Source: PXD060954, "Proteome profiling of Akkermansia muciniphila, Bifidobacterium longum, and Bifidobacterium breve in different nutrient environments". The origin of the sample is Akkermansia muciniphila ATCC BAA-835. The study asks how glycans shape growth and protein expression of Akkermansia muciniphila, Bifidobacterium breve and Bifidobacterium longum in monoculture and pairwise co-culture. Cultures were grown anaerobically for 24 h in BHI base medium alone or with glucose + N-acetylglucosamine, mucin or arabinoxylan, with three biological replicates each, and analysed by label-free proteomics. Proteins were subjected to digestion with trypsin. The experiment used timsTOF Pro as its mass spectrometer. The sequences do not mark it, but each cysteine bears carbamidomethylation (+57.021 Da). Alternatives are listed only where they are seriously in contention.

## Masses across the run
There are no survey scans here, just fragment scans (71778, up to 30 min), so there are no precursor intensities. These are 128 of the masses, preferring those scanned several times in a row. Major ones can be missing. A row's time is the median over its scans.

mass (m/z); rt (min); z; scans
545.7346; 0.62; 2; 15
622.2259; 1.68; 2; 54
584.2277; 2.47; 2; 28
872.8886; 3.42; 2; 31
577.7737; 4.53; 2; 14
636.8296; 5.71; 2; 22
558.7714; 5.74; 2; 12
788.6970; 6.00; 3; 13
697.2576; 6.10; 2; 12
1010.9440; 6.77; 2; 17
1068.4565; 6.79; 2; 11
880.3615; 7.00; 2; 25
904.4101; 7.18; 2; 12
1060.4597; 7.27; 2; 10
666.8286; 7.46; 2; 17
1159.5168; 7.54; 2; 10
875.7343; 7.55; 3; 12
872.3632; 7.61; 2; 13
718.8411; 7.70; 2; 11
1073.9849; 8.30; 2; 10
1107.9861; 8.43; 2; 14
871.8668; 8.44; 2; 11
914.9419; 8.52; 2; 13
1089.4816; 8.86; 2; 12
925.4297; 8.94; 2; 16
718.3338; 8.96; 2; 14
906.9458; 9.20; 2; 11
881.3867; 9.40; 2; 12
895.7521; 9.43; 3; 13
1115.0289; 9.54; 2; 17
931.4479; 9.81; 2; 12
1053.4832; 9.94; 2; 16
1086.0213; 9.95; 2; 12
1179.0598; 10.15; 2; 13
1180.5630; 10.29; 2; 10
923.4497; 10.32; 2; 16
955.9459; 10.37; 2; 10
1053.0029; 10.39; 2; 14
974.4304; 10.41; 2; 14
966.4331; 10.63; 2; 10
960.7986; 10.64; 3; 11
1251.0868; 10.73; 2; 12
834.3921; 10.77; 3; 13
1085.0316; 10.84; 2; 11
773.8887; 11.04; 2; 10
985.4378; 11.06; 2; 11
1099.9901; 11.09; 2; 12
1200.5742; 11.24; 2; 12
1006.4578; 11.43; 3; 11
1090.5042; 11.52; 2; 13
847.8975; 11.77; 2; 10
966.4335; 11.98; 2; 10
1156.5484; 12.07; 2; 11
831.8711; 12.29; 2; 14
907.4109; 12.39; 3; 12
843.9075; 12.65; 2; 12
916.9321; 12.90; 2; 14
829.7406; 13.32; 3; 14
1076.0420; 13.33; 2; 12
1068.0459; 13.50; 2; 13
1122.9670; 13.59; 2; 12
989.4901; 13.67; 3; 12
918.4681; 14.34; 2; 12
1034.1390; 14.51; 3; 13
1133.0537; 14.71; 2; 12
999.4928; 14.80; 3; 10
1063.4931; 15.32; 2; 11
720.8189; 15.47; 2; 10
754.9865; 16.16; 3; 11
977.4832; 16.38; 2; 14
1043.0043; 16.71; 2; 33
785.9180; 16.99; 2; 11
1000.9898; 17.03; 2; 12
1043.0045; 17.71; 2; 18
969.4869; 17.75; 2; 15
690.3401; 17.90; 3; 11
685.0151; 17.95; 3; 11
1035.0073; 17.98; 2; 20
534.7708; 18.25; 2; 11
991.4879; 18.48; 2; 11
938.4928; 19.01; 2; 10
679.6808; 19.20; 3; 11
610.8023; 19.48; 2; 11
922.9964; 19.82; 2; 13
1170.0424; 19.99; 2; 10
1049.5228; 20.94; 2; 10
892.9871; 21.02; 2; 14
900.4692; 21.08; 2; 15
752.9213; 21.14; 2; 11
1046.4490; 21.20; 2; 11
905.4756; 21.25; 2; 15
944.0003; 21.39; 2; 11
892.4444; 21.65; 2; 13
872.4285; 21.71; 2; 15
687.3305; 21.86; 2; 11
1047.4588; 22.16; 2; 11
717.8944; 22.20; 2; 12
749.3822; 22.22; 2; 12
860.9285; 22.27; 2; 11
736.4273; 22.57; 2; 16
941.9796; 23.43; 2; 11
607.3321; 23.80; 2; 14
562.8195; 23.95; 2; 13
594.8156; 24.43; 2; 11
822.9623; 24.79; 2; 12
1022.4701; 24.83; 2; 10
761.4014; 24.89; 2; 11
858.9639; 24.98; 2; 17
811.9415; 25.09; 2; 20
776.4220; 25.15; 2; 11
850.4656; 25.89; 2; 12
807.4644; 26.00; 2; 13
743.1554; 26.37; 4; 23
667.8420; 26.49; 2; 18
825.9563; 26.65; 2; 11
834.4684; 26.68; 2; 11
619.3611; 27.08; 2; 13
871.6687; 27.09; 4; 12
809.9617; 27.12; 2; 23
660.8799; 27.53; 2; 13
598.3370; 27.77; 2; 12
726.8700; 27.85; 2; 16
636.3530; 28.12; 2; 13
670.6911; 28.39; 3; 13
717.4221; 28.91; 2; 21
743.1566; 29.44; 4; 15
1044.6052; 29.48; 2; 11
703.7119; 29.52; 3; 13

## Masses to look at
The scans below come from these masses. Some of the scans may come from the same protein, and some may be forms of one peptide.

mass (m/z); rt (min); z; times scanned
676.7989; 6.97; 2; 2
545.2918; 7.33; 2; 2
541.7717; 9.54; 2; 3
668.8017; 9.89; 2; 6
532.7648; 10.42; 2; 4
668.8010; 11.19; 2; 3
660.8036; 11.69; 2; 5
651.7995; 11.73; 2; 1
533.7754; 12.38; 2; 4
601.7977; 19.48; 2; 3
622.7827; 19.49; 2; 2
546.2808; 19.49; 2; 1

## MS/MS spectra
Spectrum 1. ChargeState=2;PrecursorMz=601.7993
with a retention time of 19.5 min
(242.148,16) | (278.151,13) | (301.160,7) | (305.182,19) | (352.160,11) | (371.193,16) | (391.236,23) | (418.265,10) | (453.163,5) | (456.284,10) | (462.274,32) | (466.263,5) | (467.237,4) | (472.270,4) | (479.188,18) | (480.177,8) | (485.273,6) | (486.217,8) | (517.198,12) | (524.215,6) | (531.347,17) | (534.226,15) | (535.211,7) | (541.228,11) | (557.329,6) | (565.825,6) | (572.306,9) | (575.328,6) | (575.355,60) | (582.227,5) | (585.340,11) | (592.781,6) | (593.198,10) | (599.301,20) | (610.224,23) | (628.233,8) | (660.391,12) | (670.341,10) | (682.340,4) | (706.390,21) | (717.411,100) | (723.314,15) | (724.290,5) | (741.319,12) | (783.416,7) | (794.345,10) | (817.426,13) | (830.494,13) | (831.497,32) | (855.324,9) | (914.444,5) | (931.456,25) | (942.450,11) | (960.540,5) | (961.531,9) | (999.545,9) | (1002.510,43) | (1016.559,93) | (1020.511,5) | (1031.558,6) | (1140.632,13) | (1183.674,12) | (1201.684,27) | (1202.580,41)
Candidates, best first: no confident match

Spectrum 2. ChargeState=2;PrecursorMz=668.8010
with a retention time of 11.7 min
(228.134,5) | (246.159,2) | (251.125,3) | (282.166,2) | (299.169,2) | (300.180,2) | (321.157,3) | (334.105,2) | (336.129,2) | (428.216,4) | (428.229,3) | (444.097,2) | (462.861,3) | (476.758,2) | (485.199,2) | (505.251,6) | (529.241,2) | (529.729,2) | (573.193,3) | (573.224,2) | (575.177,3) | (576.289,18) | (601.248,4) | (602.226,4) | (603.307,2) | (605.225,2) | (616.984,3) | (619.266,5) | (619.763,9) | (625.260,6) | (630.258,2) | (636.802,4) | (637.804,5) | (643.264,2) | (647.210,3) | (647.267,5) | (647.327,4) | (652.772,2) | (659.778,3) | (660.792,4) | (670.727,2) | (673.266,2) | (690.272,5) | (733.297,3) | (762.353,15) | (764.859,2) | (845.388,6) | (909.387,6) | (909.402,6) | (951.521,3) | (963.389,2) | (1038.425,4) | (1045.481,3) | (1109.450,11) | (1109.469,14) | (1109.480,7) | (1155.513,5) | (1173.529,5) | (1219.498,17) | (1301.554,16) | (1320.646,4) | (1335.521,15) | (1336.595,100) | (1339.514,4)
Candidates, best first:
1. VQAEM(ox)DAAMQAR (high)
Protein: Mucin-associated surface protein (MASP) (Amuc_0866, B2UQG4)
Matched peaks: 228.134 b2 | 246.159 y2 | 299.169 b3 | 334.105 int. M(ox)DA | 428.216 b4 | 505.251 y4 | 576.289 y5 | 619.266 y11 2+ | 636.802 precursor-CH4SO 2+ | 647.327 y6 | 690.272 b6 | 762.353 y7 | 845.388 y8-CH4SO | 909.387 y8 | 963.389 b9 | 1038.425 y9 | 1109.469 y10 | 1173.529 y11-CH4SO | 1219.498 y11-H2O | 1336.595 precursor

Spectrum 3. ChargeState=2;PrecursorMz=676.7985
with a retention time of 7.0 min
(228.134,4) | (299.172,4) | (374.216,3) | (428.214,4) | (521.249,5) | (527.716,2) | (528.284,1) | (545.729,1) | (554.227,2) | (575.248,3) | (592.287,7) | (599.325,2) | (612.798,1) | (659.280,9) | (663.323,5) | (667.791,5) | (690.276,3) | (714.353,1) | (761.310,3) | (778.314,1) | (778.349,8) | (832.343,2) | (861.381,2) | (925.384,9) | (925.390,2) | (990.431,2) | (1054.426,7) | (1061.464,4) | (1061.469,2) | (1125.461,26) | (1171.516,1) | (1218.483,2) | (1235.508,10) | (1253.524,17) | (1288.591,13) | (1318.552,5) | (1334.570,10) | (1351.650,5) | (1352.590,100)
Compared with scan 2, the neutral mass is about 15.99 Da heavier. The peaks in common include scan 2's b2, b3, b4 and b6. Moved by the same mass: scan 2's y4 to 521.249, y5 to 592.287, y6 to 663.323, y7 to 778.349, y8 to 925.384.
Candidates, best first:
1. VQAEM(ox)DAAM(ox)QAR (high)
Protein: Mucin-associated surface protein (MASP) (Amuc_0866, B2UQG4)
Matched peaks: 228.134 b2 | 299.172 b3 | 374.216 y3 | 428.214 b4 | 521.249 y4 | 527.716 y9 2+ | 528.284 y5-CH4SO | 554.227 y10-H2O 2+ | 575.248 b5 | 592.287 y5 | 599.325 y6-CH4SO | 663.323 y6 | 667.791 precursor-H2O 2+ | 690.276 b6 | 714.353 y7-CH4SO | 761.310 b7 | 778.349 y7 | 832.343 b8 | 861.381 y8-CH4SO | 925.384 y8 | 990.431 y9-CH4SO | 1054.426 y9 | 1061.464 y10-CH4SO | 1125.461 y10 | 1235.508 y11-H2O | 1253.524 y11 | 1352.590 precursor

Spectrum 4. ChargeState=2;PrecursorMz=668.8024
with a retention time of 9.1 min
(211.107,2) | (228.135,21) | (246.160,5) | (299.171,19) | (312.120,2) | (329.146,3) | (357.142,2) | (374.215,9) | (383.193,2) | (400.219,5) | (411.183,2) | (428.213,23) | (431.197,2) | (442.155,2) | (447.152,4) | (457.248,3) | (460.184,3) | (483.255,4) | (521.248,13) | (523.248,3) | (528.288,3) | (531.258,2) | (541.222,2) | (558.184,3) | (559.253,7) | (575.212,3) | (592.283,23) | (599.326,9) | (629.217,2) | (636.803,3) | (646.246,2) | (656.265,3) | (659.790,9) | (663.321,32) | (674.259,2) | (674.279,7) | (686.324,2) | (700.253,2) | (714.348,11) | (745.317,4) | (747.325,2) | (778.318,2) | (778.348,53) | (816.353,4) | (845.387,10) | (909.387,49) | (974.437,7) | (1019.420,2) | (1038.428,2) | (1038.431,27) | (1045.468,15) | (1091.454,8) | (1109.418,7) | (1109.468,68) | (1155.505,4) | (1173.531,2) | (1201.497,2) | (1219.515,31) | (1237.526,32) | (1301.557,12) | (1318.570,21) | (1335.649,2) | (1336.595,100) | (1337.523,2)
The same precursor as scan 2, but 3 min earlier. A modification may sit on another residue here, which would move the fragments between the two sites. Recurring here: that scan's b2, b3, b4, y8, y9 and y10.
Candidates, best first:
1. VQAEMDAAM(ox)QAR (high)
Protein: Mucin-associated surface protein (MASP) (Amuc_0866, B2UQG4)
Matched peaks: 211.107 b2-NH3 | 228.135 b2 | 299.171 b3 | 329.146 int. QAE | 374.215 y3 | 400.219 a4 | 411.183 b4-NH3 | 428.213 b4 | 447.152 int. AEMD | 457.248 y4-CH4SO | 460.184 int. QAEM | 521.248 y4 | 528.288 y5-CH4SO | 531.258 a5 | 559.253 b5 | 592.283 y5 | 599.326 y6-CH4SO | 636.803 precursor-CH4SO 2+ | 656.265 b6-H2O | 659.790 precursor-H2O 2+ | 663.321 y6 | 674.279 b6 | 714.348 y7-CH4SO | 745.317 b7 | 778.348 y7 | 816.353 b8 | 845.387 y8-CH4SO | 909.387 y8 | 974.437 y9-CH4SO | 1038.431 y9 | 1045.468 y10-CH4SO | 1091.454 b10 | 1109.468 y10 | 1173.531 y11-CH4SO | 1219.515 y11-H2O | 1237.526 y11 | 1336.595 precursor

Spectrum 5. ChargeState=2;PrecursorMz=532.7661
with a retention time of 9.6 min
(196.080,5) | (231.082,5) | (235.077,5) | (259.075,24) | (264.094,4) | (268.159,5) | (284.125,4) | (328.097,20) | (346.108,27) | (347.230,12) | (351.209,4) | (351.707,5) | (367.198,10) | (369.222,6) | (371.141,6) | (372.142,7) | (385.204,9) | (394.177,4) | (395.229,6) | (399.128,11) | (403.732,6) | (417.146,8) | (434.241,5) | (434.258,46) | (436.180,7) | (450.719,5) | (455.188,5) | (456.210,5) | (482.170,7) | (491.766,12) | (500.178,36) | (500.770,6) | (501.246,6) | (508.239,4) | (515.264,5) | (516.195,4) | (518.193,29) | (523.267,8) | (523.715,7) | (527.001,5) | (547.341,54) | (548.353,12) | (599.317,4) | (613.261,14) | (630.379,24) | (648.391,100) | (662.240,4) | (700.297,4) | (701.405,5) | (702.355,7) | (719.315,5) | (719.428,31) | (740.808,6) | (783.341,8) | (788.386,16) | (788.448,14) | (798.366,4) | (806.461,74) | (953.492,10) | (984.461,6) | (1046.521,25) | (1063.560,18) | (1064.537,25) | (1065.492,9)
Candidates, best first:
1. (pyro)-EM(ox)SATLSTVK (fairly high)
Protein: Mucin-associated surface protein (MASP) (Amuc_0866, B2UQG4)
Matched peaks: 231.082 a2 | 259.075 b2 | 328.097 b3-H2O | 346.108 b3 | 347.230 y3 | 351.209 y7-H2O 2+ | 351.707 y7-NH3 2+ | 395.229 y8-NH3 2+ | 399.128 b4-H2O | 403.732 y8 2+ | 417.146 b4 | 434.258 y4 | 500.178 b5-H2O | 500.770 precursor-CH4SO 2+ | 518.193 b5 | 547.341 y5 | 613.261 b6-H2O | 630.379 y6-H2O | 648.391 y6 | 700.297 b7-H2O | 701.405 y7-H2O | 719.428 y7 | 788.448 y8-H2O | 806.461 y8 | 953.492 y9

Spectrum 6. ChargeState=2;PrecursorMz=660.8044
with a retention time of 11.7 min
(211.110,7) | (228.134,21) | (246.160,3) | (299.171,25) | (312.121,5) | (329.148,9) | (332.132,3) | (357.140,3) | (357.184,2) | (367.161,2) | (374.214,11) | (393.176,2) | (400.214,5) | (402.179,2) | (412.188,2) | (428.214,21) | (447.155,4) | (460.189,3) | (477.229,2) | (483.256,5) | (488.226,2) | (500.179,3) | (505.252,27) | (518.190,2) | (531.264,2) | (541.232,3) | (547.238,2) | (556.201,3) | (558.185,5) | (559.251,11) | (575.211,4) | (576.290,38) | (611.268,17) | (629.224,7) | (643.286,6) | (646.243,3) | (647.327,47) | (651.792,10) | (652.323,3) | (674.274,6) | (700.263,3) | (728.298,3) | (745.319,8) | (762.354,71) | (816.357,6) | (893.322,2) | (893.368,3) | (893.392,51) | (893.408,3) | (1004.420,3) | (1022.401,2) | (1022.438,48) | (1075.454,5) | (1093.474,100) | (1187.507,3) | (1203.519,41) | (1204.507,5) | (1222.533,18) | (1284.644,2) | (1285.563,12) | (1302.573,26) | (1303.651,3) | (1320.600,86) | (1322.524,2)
Relative to scan 2, the neutral mass is about 15.99 Da lighter. Recurring here: that scan's b2, b3, b4, y2, y4, y5, y6 and y7. Shifted by that mass, divided by the ion's charge: scan 2's b6 to 674.274, y8 to 893.392, y9 to 1022.438, y10 to 1093.474, y11 2+ to 611.268.
Candidates, best first:
1. VQAEMDAAMQAR (high)
Protein: Mucin-associated surface protein (MASP) (Amuc_0866, B2UQG4)
Matched peaks: 211.110 b2-NH3 | 228.134 b2 | 246.160 y2 | 299.171 b3 | 357.184 y3-NH3 | 374.214 y3 | 402.179 int. AAMQ | 428.214 b4 | 447.155 int. AEMD | 488.226 y4-NH3 | 505.252 y4 | 547.238 y10 2+ | 559.251 b5 | 576.290 y5 | 611.268 y11 2+ | 647.327 y6 | 651.792 precursor-H2O 2+ | 674.274 b6 | 728.298 b7-NH3 | 745.319 b7 | 762.354 y7 | 816.357 b8 | 893.392 y8 | 1004.420 y9-H2O | 1022.438 y9 | 1075.454 b10 | 1093.474 y10 | 1203.519 y11-H2O | 1204.507 y11-NH3 | 1320.600 precursor

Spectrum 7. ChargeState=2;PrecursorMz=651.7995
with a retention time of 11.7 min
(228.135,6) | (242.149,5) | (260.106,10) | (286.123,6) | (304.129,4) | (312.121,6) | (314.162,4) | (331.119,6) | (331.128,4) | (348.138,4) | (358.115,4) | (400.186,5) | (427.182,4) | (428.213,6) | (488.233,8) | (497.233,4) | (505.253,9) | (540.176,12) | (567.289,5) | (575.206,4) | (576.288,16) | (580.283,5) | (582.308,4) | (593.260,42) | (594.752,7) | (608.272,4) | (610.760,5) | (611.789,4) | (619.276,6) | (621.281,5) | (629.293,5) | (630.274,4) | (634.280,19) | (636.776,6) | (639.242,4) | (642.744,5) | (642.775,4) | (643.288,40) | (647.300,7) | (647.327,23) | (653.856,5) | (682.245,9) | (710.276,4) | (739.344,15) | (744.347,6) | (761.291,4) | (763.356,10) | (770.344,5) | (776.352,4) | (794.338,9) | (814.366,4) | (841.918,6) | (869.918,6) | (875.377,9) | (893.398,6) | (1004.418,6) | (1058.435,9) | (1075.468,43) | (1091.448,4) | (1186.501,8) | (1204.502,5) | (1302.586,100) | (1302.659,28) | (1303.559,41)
Compared with scan 6, this peptide measures about 18.01 Da lighter. The peaks in common include that scan's b2, b4, y4, y5 and y6. Shifted by that mass: that scan's y7 to 744.347, y8 to 875.377, y9 to 1004.418, y10 to 1075.468.
Candidates, best first:
1. VQAEMD(-h2o)AAMQAR (fairly high)
Protein: Mucin-associated surface protein (MASP) (Amuc_0866, B2UQG4)
Matched peaks: 228.135 b2 | 428.213 b4 | 488.233 y4-NH3 | 505.253 y4 | 576.288 y5 | 593.260 y11-H2O 2+ | 639.242 b6-NH3 | 643.288 precursor-NH3 2+ | 647.327 y6 | 710.276 b7-NH3 | 744.347 y7 | 875.377 y8 | 1004.418 y9 | 1058.435 y10-NH3 | 1075.468 y10 | 1186.501 y11-NH3 | 1302.586 precursor

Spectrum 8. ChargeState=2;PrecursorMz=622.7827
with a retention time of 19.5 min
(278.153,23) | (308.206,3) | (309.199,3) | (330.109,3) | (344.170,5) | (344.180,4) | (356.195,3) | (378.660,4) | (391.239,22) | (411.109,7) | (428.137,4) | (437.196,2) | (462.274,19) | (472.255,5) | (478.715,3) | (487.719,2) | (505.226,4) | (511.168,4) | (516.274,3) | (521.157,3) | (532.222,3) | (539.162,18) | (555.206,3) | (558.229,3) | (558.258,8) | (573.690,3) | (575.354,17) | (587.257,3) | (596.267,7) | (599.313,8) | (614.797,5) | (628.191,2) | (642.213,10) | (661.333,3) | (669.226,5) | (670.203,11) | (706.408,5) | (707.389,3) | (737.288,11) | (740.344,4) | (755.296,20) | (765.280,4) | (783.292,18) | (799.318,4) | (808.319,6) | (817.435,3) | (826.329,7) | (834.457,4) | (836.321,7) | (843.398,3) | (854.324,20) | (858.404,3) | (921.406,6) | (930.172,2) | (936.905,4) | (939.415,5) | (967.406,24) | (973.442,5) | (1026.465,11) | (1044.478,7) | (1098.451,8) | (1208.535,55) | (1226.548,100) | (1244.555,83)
Candidates, best first:
1. EAADQMLALMK + an aluminium ion in place of three protons (+23.958 Da) (site open) (fairly high)
Protein: Mucin-associated surface protein (MASP) (Amuc_0866, B2UQG4)
Matched peaks: 278.153 y2 | 391.239 y3 | 411.109 b4 | 462.274 y4 | 478.715 y8-NH3 2+ | 521.157 b5-H2O | 539.162 b5 | 558.258 y10 2+ | 575.354 y5 | 642.213 a6 | 670.203 b6 | 706.408 y6 | 755.296 a7 | 765.280 b7-H2O | 783.292 b7 | 817.435 y7-NH3 | 826.329 a8 | 834.457 y7 | 836.321 b8-H2O | 854.324 b8 | 939.415 a9 | 967.406 b9 | 973.442 y8 | 1026.465 y9-H2O | 1044.478 y9 | 1098.451 b10 | 1244.555 precursor

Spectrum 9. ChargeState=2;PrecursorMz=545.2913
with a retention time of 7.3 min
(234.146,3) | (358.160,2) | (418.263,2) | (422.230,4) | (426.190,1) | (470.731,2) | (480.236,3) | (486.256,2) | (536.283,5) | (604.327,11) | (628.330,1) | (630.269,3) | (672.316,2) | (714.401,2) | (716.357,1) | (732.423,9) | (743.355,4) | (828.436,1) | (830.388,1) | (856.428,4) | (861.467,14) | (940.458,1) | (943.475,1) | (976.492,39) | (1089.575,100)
Candidates, best first:
1. IN(deam)EKGEALSK (high)
Protein: Mucin-associated surface protein (MASP) (Amuc_0866, B2UQG4)
Matched peaks: 234.146 y2 | 358.160 b3 | 418.263 y4 | 422.230 y8-H2O 2+ | 480.236 y9-NH3 2+ | 486.256 b4 | 536.283 precursor-H2O 2+ | 604.327 y6 | 672.316 b6 | 714.401 y7-H2O | 732.423 y7 | 743.355 b7 | 856.428 b8 | 861.467 y8 | 943.475 b9 | 976.492 y9 | 1089.575 precursor

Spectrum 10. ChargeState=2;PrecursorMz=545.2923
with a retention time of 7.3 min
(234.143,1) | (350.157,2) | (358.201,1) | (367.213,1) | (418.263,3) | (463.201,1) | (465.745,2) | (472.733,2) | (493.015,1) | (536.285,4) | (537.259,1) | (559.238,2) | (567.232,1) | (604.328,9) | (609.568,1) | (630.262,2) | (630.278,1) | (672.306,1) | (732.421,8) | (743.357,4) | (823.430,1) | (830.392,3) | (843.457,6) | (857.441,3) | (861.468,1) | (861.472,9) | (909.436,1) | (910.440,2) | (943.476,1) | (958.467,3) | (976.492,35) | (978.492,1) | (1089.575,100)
Same precursor as scan 9 and at about the same time. The peaks in common include that scan's b7, b9, y2, y4, y6, y7, y8 and y9.
Candidates, best first:
1. IN(deam)EKGEALSK (high)
Protein: Mucin-associated surface protein (MASP) (Amuc_0866, B2UQG4)
Matched peaks: 234.143 y2 | 358.201 y7-NH3 2+ | 418.263 y4 | 536.285 precursor-H2O 2+ | 604.328 y6 | 732.421 y7 | 743.357 b7 | 843.457 y8-H2O | 861.468 y8 | 943.476 b9 | 958.467 y9-H2O | 976.492 y9 | 1089.575 precursor

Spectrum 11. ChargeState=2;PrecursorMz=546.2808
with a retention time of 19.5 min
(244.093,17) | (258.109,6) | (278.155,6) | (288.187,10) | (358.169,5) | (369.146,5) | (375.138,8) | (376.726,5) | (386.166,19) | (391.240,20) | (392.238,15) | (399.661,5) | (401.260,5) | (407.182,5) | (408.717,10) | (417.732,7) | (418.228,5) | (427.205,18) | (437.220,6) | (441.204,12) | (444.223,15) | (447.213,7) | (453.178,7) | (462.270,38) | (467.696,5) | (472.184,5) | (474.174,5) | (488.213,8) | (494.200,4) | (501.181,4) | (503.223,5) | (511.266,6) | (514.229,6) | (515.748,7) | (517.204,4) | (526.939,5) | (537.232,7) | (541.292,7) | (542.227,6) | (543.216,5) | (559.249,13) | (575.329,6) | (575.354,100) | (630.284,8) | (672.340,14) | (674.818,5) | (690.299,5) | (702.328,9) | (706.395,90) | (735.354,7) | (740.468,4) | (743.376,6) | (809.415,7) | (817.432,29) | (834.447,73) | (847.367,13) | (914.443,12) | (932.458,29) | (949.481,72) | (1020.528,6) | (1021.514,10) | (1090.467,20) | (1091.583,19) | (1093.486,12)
Against scan 8, this peptide measures about 153.00 Da lighter. The peaks in common include scan 8's y2, y3, y4, y5, y6 and y7. Moved by the same mass: scan 8's b4 to 258.109 (b3 here), b5 to 386.166 (b4 here), b6 to 517.204 (b5 here), b7 to 630.284 (b6 here).
Candidates, best first:
1. AADQMLALMK (high)
Protein: Mucin-associated surface protein (MASP) (Amuc_0866, B2UQG4)
Matched peaks: 244.093 int. DQ | 258.109 b3 | 278.155 y2 | 288.187 y5 2+ | 358.169 a4 | 369.146 b4-NH3 | 386.166 b4 | 391.240 y3 | 417.732 y7 2+ | 444.223 int. QMLA | 462.270 y4 | 488.213 int. DQML | 517.204 b5 | 575.354 y5 | 630.284 b6 | 706.395 y6 | 817.432 y7-NH3 | 834.447 y7 | 932.458 y8-NH3 | 949.481 y8 | 1020.528 y9

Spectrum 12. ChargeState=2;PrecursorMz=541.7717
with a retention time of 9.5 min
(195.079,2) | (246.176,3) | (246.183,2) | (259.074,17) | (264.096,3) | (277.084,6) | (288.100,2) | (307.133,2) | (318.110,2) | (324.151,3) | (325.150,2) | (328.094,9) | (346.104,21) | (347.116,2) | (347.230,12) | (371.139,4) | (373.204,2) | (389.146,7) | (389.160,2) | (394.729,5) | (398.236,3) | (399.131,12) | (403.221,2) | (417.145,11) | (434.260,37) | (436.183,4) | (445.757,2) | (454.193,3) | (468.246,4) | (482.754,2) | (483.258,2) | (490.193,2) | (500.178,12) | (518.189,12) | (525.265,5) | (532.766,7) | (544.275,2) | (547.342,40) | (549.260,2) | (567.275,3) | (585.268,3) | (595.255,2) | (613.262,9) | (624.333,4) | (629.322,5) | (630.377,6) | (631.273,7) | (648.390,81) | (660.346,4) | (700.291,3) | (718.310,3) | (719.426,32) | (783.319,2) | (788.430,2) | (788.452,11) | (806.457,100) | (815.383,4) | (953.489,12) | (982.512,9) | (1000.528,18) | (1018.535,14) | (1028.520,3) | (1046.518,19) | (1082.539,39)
Relative to scan 5, the neutral mass is about 18.01 Da heavier. Shared peaks include that scan's y3, y4, y5, y6, y7, y8 and y9. Moved by the same mass: scan 5's b2 to 277.084.
Candidates, best first:
1. EM(ox)SATLSTVK (high)
Protein: Mucin-associated surface protein (MASP) (Amuc_0866, B2UQG4)
Matched peaks: 246.183 y2 | 259.074 b2-H2O | 277.084 b2 | 346.104 b3-H2O | 347.230 y3 | 373.204 int. SATL | 394.729 y8-H2O 2+ | 417.145 b4-H2O | 434.260 y4 | 468.246 y9-H2O 2+ | 518.189 b5-H2O | 532.766 precursor-H2O 2+ | 547.342 y5 | 630.377 y6-H2O | 631.273 b6-H2O | 648.390 y6 | 718.310 b7-H2O | 719.426 y7 | 788.452 y8-H2O | 806.457 y8 | 953.489 y9 | 1082.539 precursor

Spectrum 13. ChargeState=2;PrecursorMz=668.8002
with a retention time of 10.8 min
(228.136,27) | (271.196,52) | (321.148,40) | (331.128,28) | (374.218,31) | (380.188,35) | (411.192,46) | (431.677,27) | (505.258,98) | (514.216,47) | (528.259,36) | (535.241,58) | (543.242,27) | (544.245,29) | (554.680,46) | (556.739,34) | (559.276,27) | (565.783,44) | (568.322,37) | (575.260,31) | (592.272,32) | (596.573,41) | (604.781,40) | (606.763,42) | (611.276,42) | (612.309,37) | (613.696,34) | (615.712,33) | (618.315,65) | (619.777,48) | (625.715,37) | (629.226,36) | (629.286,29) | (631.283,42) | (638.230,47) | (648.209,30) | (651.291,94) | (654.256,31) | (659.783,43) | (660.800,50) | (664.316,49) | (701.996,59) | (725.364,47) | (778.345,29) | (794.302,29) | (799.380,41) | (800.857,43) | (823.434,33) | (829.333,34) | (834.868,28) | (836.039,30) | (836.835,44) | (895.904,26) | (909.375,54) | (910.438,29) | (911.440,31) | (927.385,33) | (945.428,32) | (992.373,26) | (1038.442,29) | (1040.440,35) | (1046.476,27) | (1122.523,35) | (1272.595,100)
The same precursor as scan 2. The peaks in common include that scan's b2, y4 and y9.
Candidates, best first:
1. VQAEM(ox)DAAMQAR (medium)
2. VQAEMDAAM(ox)QAR (very low)
The fragments leave the site open.
Protein: Mucin-associated surface protein (MASP) (Amuc_0866, B2UQG4)
Matched peaks for the first candidate: 228.136 b2 | 374.218 y3 | 411.192 b4-NH3 | 505.258 y4 | 559.276 y5-NH3 | 575.260 b5 | 1038.442 y9

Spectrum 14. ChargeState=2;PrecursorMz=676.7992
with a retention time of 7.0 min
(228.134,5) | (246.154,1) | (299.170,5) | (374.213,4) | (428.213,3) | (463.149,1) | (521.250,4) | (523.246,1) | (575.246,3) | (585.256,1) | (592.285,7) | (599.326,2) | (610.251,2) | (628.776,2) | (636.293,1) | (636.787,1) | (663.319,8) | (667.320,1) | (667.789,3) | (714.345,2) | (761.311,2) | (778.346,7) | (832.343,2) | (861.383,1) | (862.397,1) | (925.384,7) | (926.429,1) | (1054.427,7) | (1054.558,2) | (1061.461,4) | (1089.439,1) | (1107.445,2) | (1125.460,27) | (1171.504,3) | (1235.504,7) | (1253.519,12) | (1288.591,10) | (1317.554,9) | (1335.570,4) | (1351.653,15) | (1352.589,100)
The same precursor as scan 3 and at about the same time. The peaks in common include scan 3's y4, y5, y6, y7, y8, y9, y10 and y11.
Candidates, best first:
1. VQAEM(ox)DAAM(ox)QAR (high)
Protein: Mucin-associated surface protein (MASP) (Amuc_0866, B2UQG4)
Matched peaks: 228.134 b2 | 246.154 y2 | 299.170 b3 | 374.213 y3 | 428.213 b4 | 463.149 int. AEM(ox)D | 521.250 y4 | 575.246 b5 | 592.285 y5 | 599.326 y6-CH4SO | 663.319 y6 | 667.789 precursor-H2O 2+ | 714.345 y7-CH4SO | 761.311 b7 | 778.346 y7 | 832.343 b8 | 861.383 y8-CH4SO | 925.384 y8 | 1054.427 y9 | 1061.461 y10-CH4SO | 1089.439 b10-H2O | 1107.445 b10 | 1125.460 y10 | 1235.504 y11-H2O | 1253.519 y11 | 1352.589 precursor

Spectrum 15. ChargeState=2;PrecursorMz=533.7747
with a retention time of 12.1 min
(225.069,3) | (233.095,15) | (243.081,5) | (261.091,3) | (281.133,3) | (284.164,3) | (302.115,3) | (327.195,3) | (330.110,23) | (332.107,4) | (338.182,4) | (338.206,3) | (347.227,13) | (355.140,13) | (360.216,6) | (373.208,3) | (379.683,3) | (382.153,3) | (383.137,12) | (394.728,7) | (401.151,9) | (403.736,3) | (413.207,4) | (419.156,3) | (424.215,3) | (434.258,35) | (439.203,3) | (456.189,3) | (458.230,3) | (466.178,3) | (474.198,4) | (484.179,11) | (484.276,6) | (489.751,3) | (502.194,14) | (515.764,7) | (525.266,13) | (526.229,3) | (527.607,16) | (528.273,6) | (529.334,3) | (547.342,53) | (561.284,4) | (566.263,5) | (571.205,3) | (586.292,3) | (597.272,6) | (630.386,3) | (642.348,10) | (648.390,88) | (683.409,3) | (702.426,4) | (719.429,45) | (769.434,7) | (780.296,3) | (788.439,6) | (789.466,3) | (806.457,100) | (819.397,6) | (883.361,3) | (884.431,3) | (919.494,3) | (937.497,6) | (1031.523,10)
Relative to scan 12, the neutral mass is about 15.99 Da lighter. The peaks in common include that scan's y3, y4, y5, y6, y7 and y8. Shifted by that mass: scan 12's b2 to 261.091, y9 to 937.497.
Candidates, best first:
1. EMSATLSTVK (high)
Protein: Mucin-associated surface protein (MASP) (Amuc_0866, B2UQG4)
Matched peaks: 233.095 a2 | 243.081 b2-H2O | 261.091 b2 | 330.110 b3-H2O | 347.227 y3 | 360.216 y7 2+ | 373.208 int. SATL | 394.728 y8-H2O 2+ | 401.151 b4-H2O | 403.736 y8 2+ | 419.156 b4 | 434.258 y4 | 502.194 b5-H2O | 529.334 y5-H2O | 547.342 y5 | 648.390 y6 | 719.429 y7 | 806.457 y8 | 919.494 y9-H2O | 937.497 y9

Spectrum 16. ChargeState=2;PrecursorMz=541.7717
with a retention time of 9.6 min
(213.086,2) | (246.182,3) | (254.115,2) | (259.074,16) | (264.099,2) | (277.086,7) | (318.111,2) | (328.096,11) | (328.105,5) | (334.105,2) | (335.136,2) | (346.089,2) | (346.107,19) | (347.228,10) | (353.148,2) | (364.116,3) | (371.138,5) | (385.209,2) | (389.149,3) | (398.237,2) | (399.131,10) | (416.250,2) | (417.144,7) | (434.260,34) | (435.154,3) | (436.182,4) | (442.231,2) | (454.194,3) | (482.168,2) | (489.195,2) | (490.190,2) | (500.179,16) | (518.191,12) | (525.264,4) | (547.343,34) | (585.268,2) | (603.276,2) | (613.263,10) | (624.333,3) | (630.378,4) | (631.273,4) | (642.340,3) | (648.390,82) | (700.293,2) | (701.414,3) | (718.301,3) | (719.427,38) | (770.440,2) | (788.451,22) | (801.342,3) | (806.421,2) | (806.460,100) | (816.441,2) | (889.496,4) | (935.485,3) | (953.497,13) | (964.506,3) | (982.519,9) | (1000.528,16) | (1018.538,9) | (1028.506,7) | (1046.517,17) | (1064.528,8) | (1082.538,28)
The same precursor as scan 12 and at about the same time. Recurring here: that scan's y2, y3, y4, y5, y6, y7, y8 and y9.
Candidates, best first:
1. EM(ox)SATLSTVK (high)
Protein: Mucin-associated surface protein (MASP) (Amuc_0866, B2UQG4)
Matched peaks: 213.086 b2-CH4SO | 246.182 y2 | 259.074 b2-H2O | 277.086 b2 | 346.107 b3-H2O | 347.228 y3 | 364.116 b3 | 416.250 y4-H2O | 417.144 b4-H2O | 434.260 y4 | 435.154 b4 | 518.191 b5-H2O | 547.343 y5 | 630.378 y6-H2O | 631.273 b6-H2O | 648.390 y6 | 701.414 y7-H2O | 718.301 b7-H2O | 719.427 y7 | 788.451 y8-H2O | 806.460 y8 | 889.496 y9-CH4SO | 935.485 y9-H2O | 953.497 y9 | 1082.538 precursor

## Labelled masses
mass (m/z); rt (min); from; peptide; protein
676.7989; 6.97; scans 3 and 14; VQAEM(ox)DAAM(ox)QAR; Mucin-associated surface protein (MASP) (B2UQG4)
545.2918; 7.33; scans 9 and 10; IN(deam)EKGEALSK; Mucin-associated surface protein (MASP) (B2UQG4)
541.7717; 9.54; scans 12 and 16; EM(ox)SATLSTVK; Mucin-associated surface protein (MASP) (B2UQG4)
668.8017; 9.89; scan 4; VQAEMDAAM(ox)QAR; Mucin-associated surface protein (MASP) (B2UQG4)
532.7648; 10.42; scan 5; (pyro)-EM(ox)SATLSTVK; Mucin-associated surface protein (MASP) (B2UQG4)
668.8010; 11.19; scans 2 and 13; VQAEM(ox)DAAMQAR; Mucin-associated surface protein (MASP) (B2UQG4)
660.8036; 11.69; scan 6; VQAEMDAAMQAR; Mucin-associated surface protein (MASP) (B2UQG4)
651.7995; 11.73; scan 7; VQAEMD(-h2o)AAMQAR; Mucin-associated surface protein (MASP) (B2UQG4)
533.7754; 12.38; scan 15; EMSATLSTVK; Mucin-associated surface protein (MASP) (B2UQG4)
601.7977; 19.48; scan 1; no label; -
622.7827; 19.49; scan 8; EAADQMLALMK with an aluminium ion in place of three protons (+23.958 Da); the site is not settled; Mucin-associated surface protein (MASP) (B2UQG4)
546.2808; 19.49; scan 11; AADQMLALMK; Mucin-associated surface protein (MASP) (B2UQG4)

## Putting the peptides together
- Scans 2, 3, 4, 5, 6, 7, 8, 9, 10, 11, 12, 13, 14, 15 and 16: 5 peptides of Mucin-associated surface protein (MASP) (Amuc_0866, B2UQG4). These scans cover residues 59-79, 94-103 and 108-119 of its 191 residues.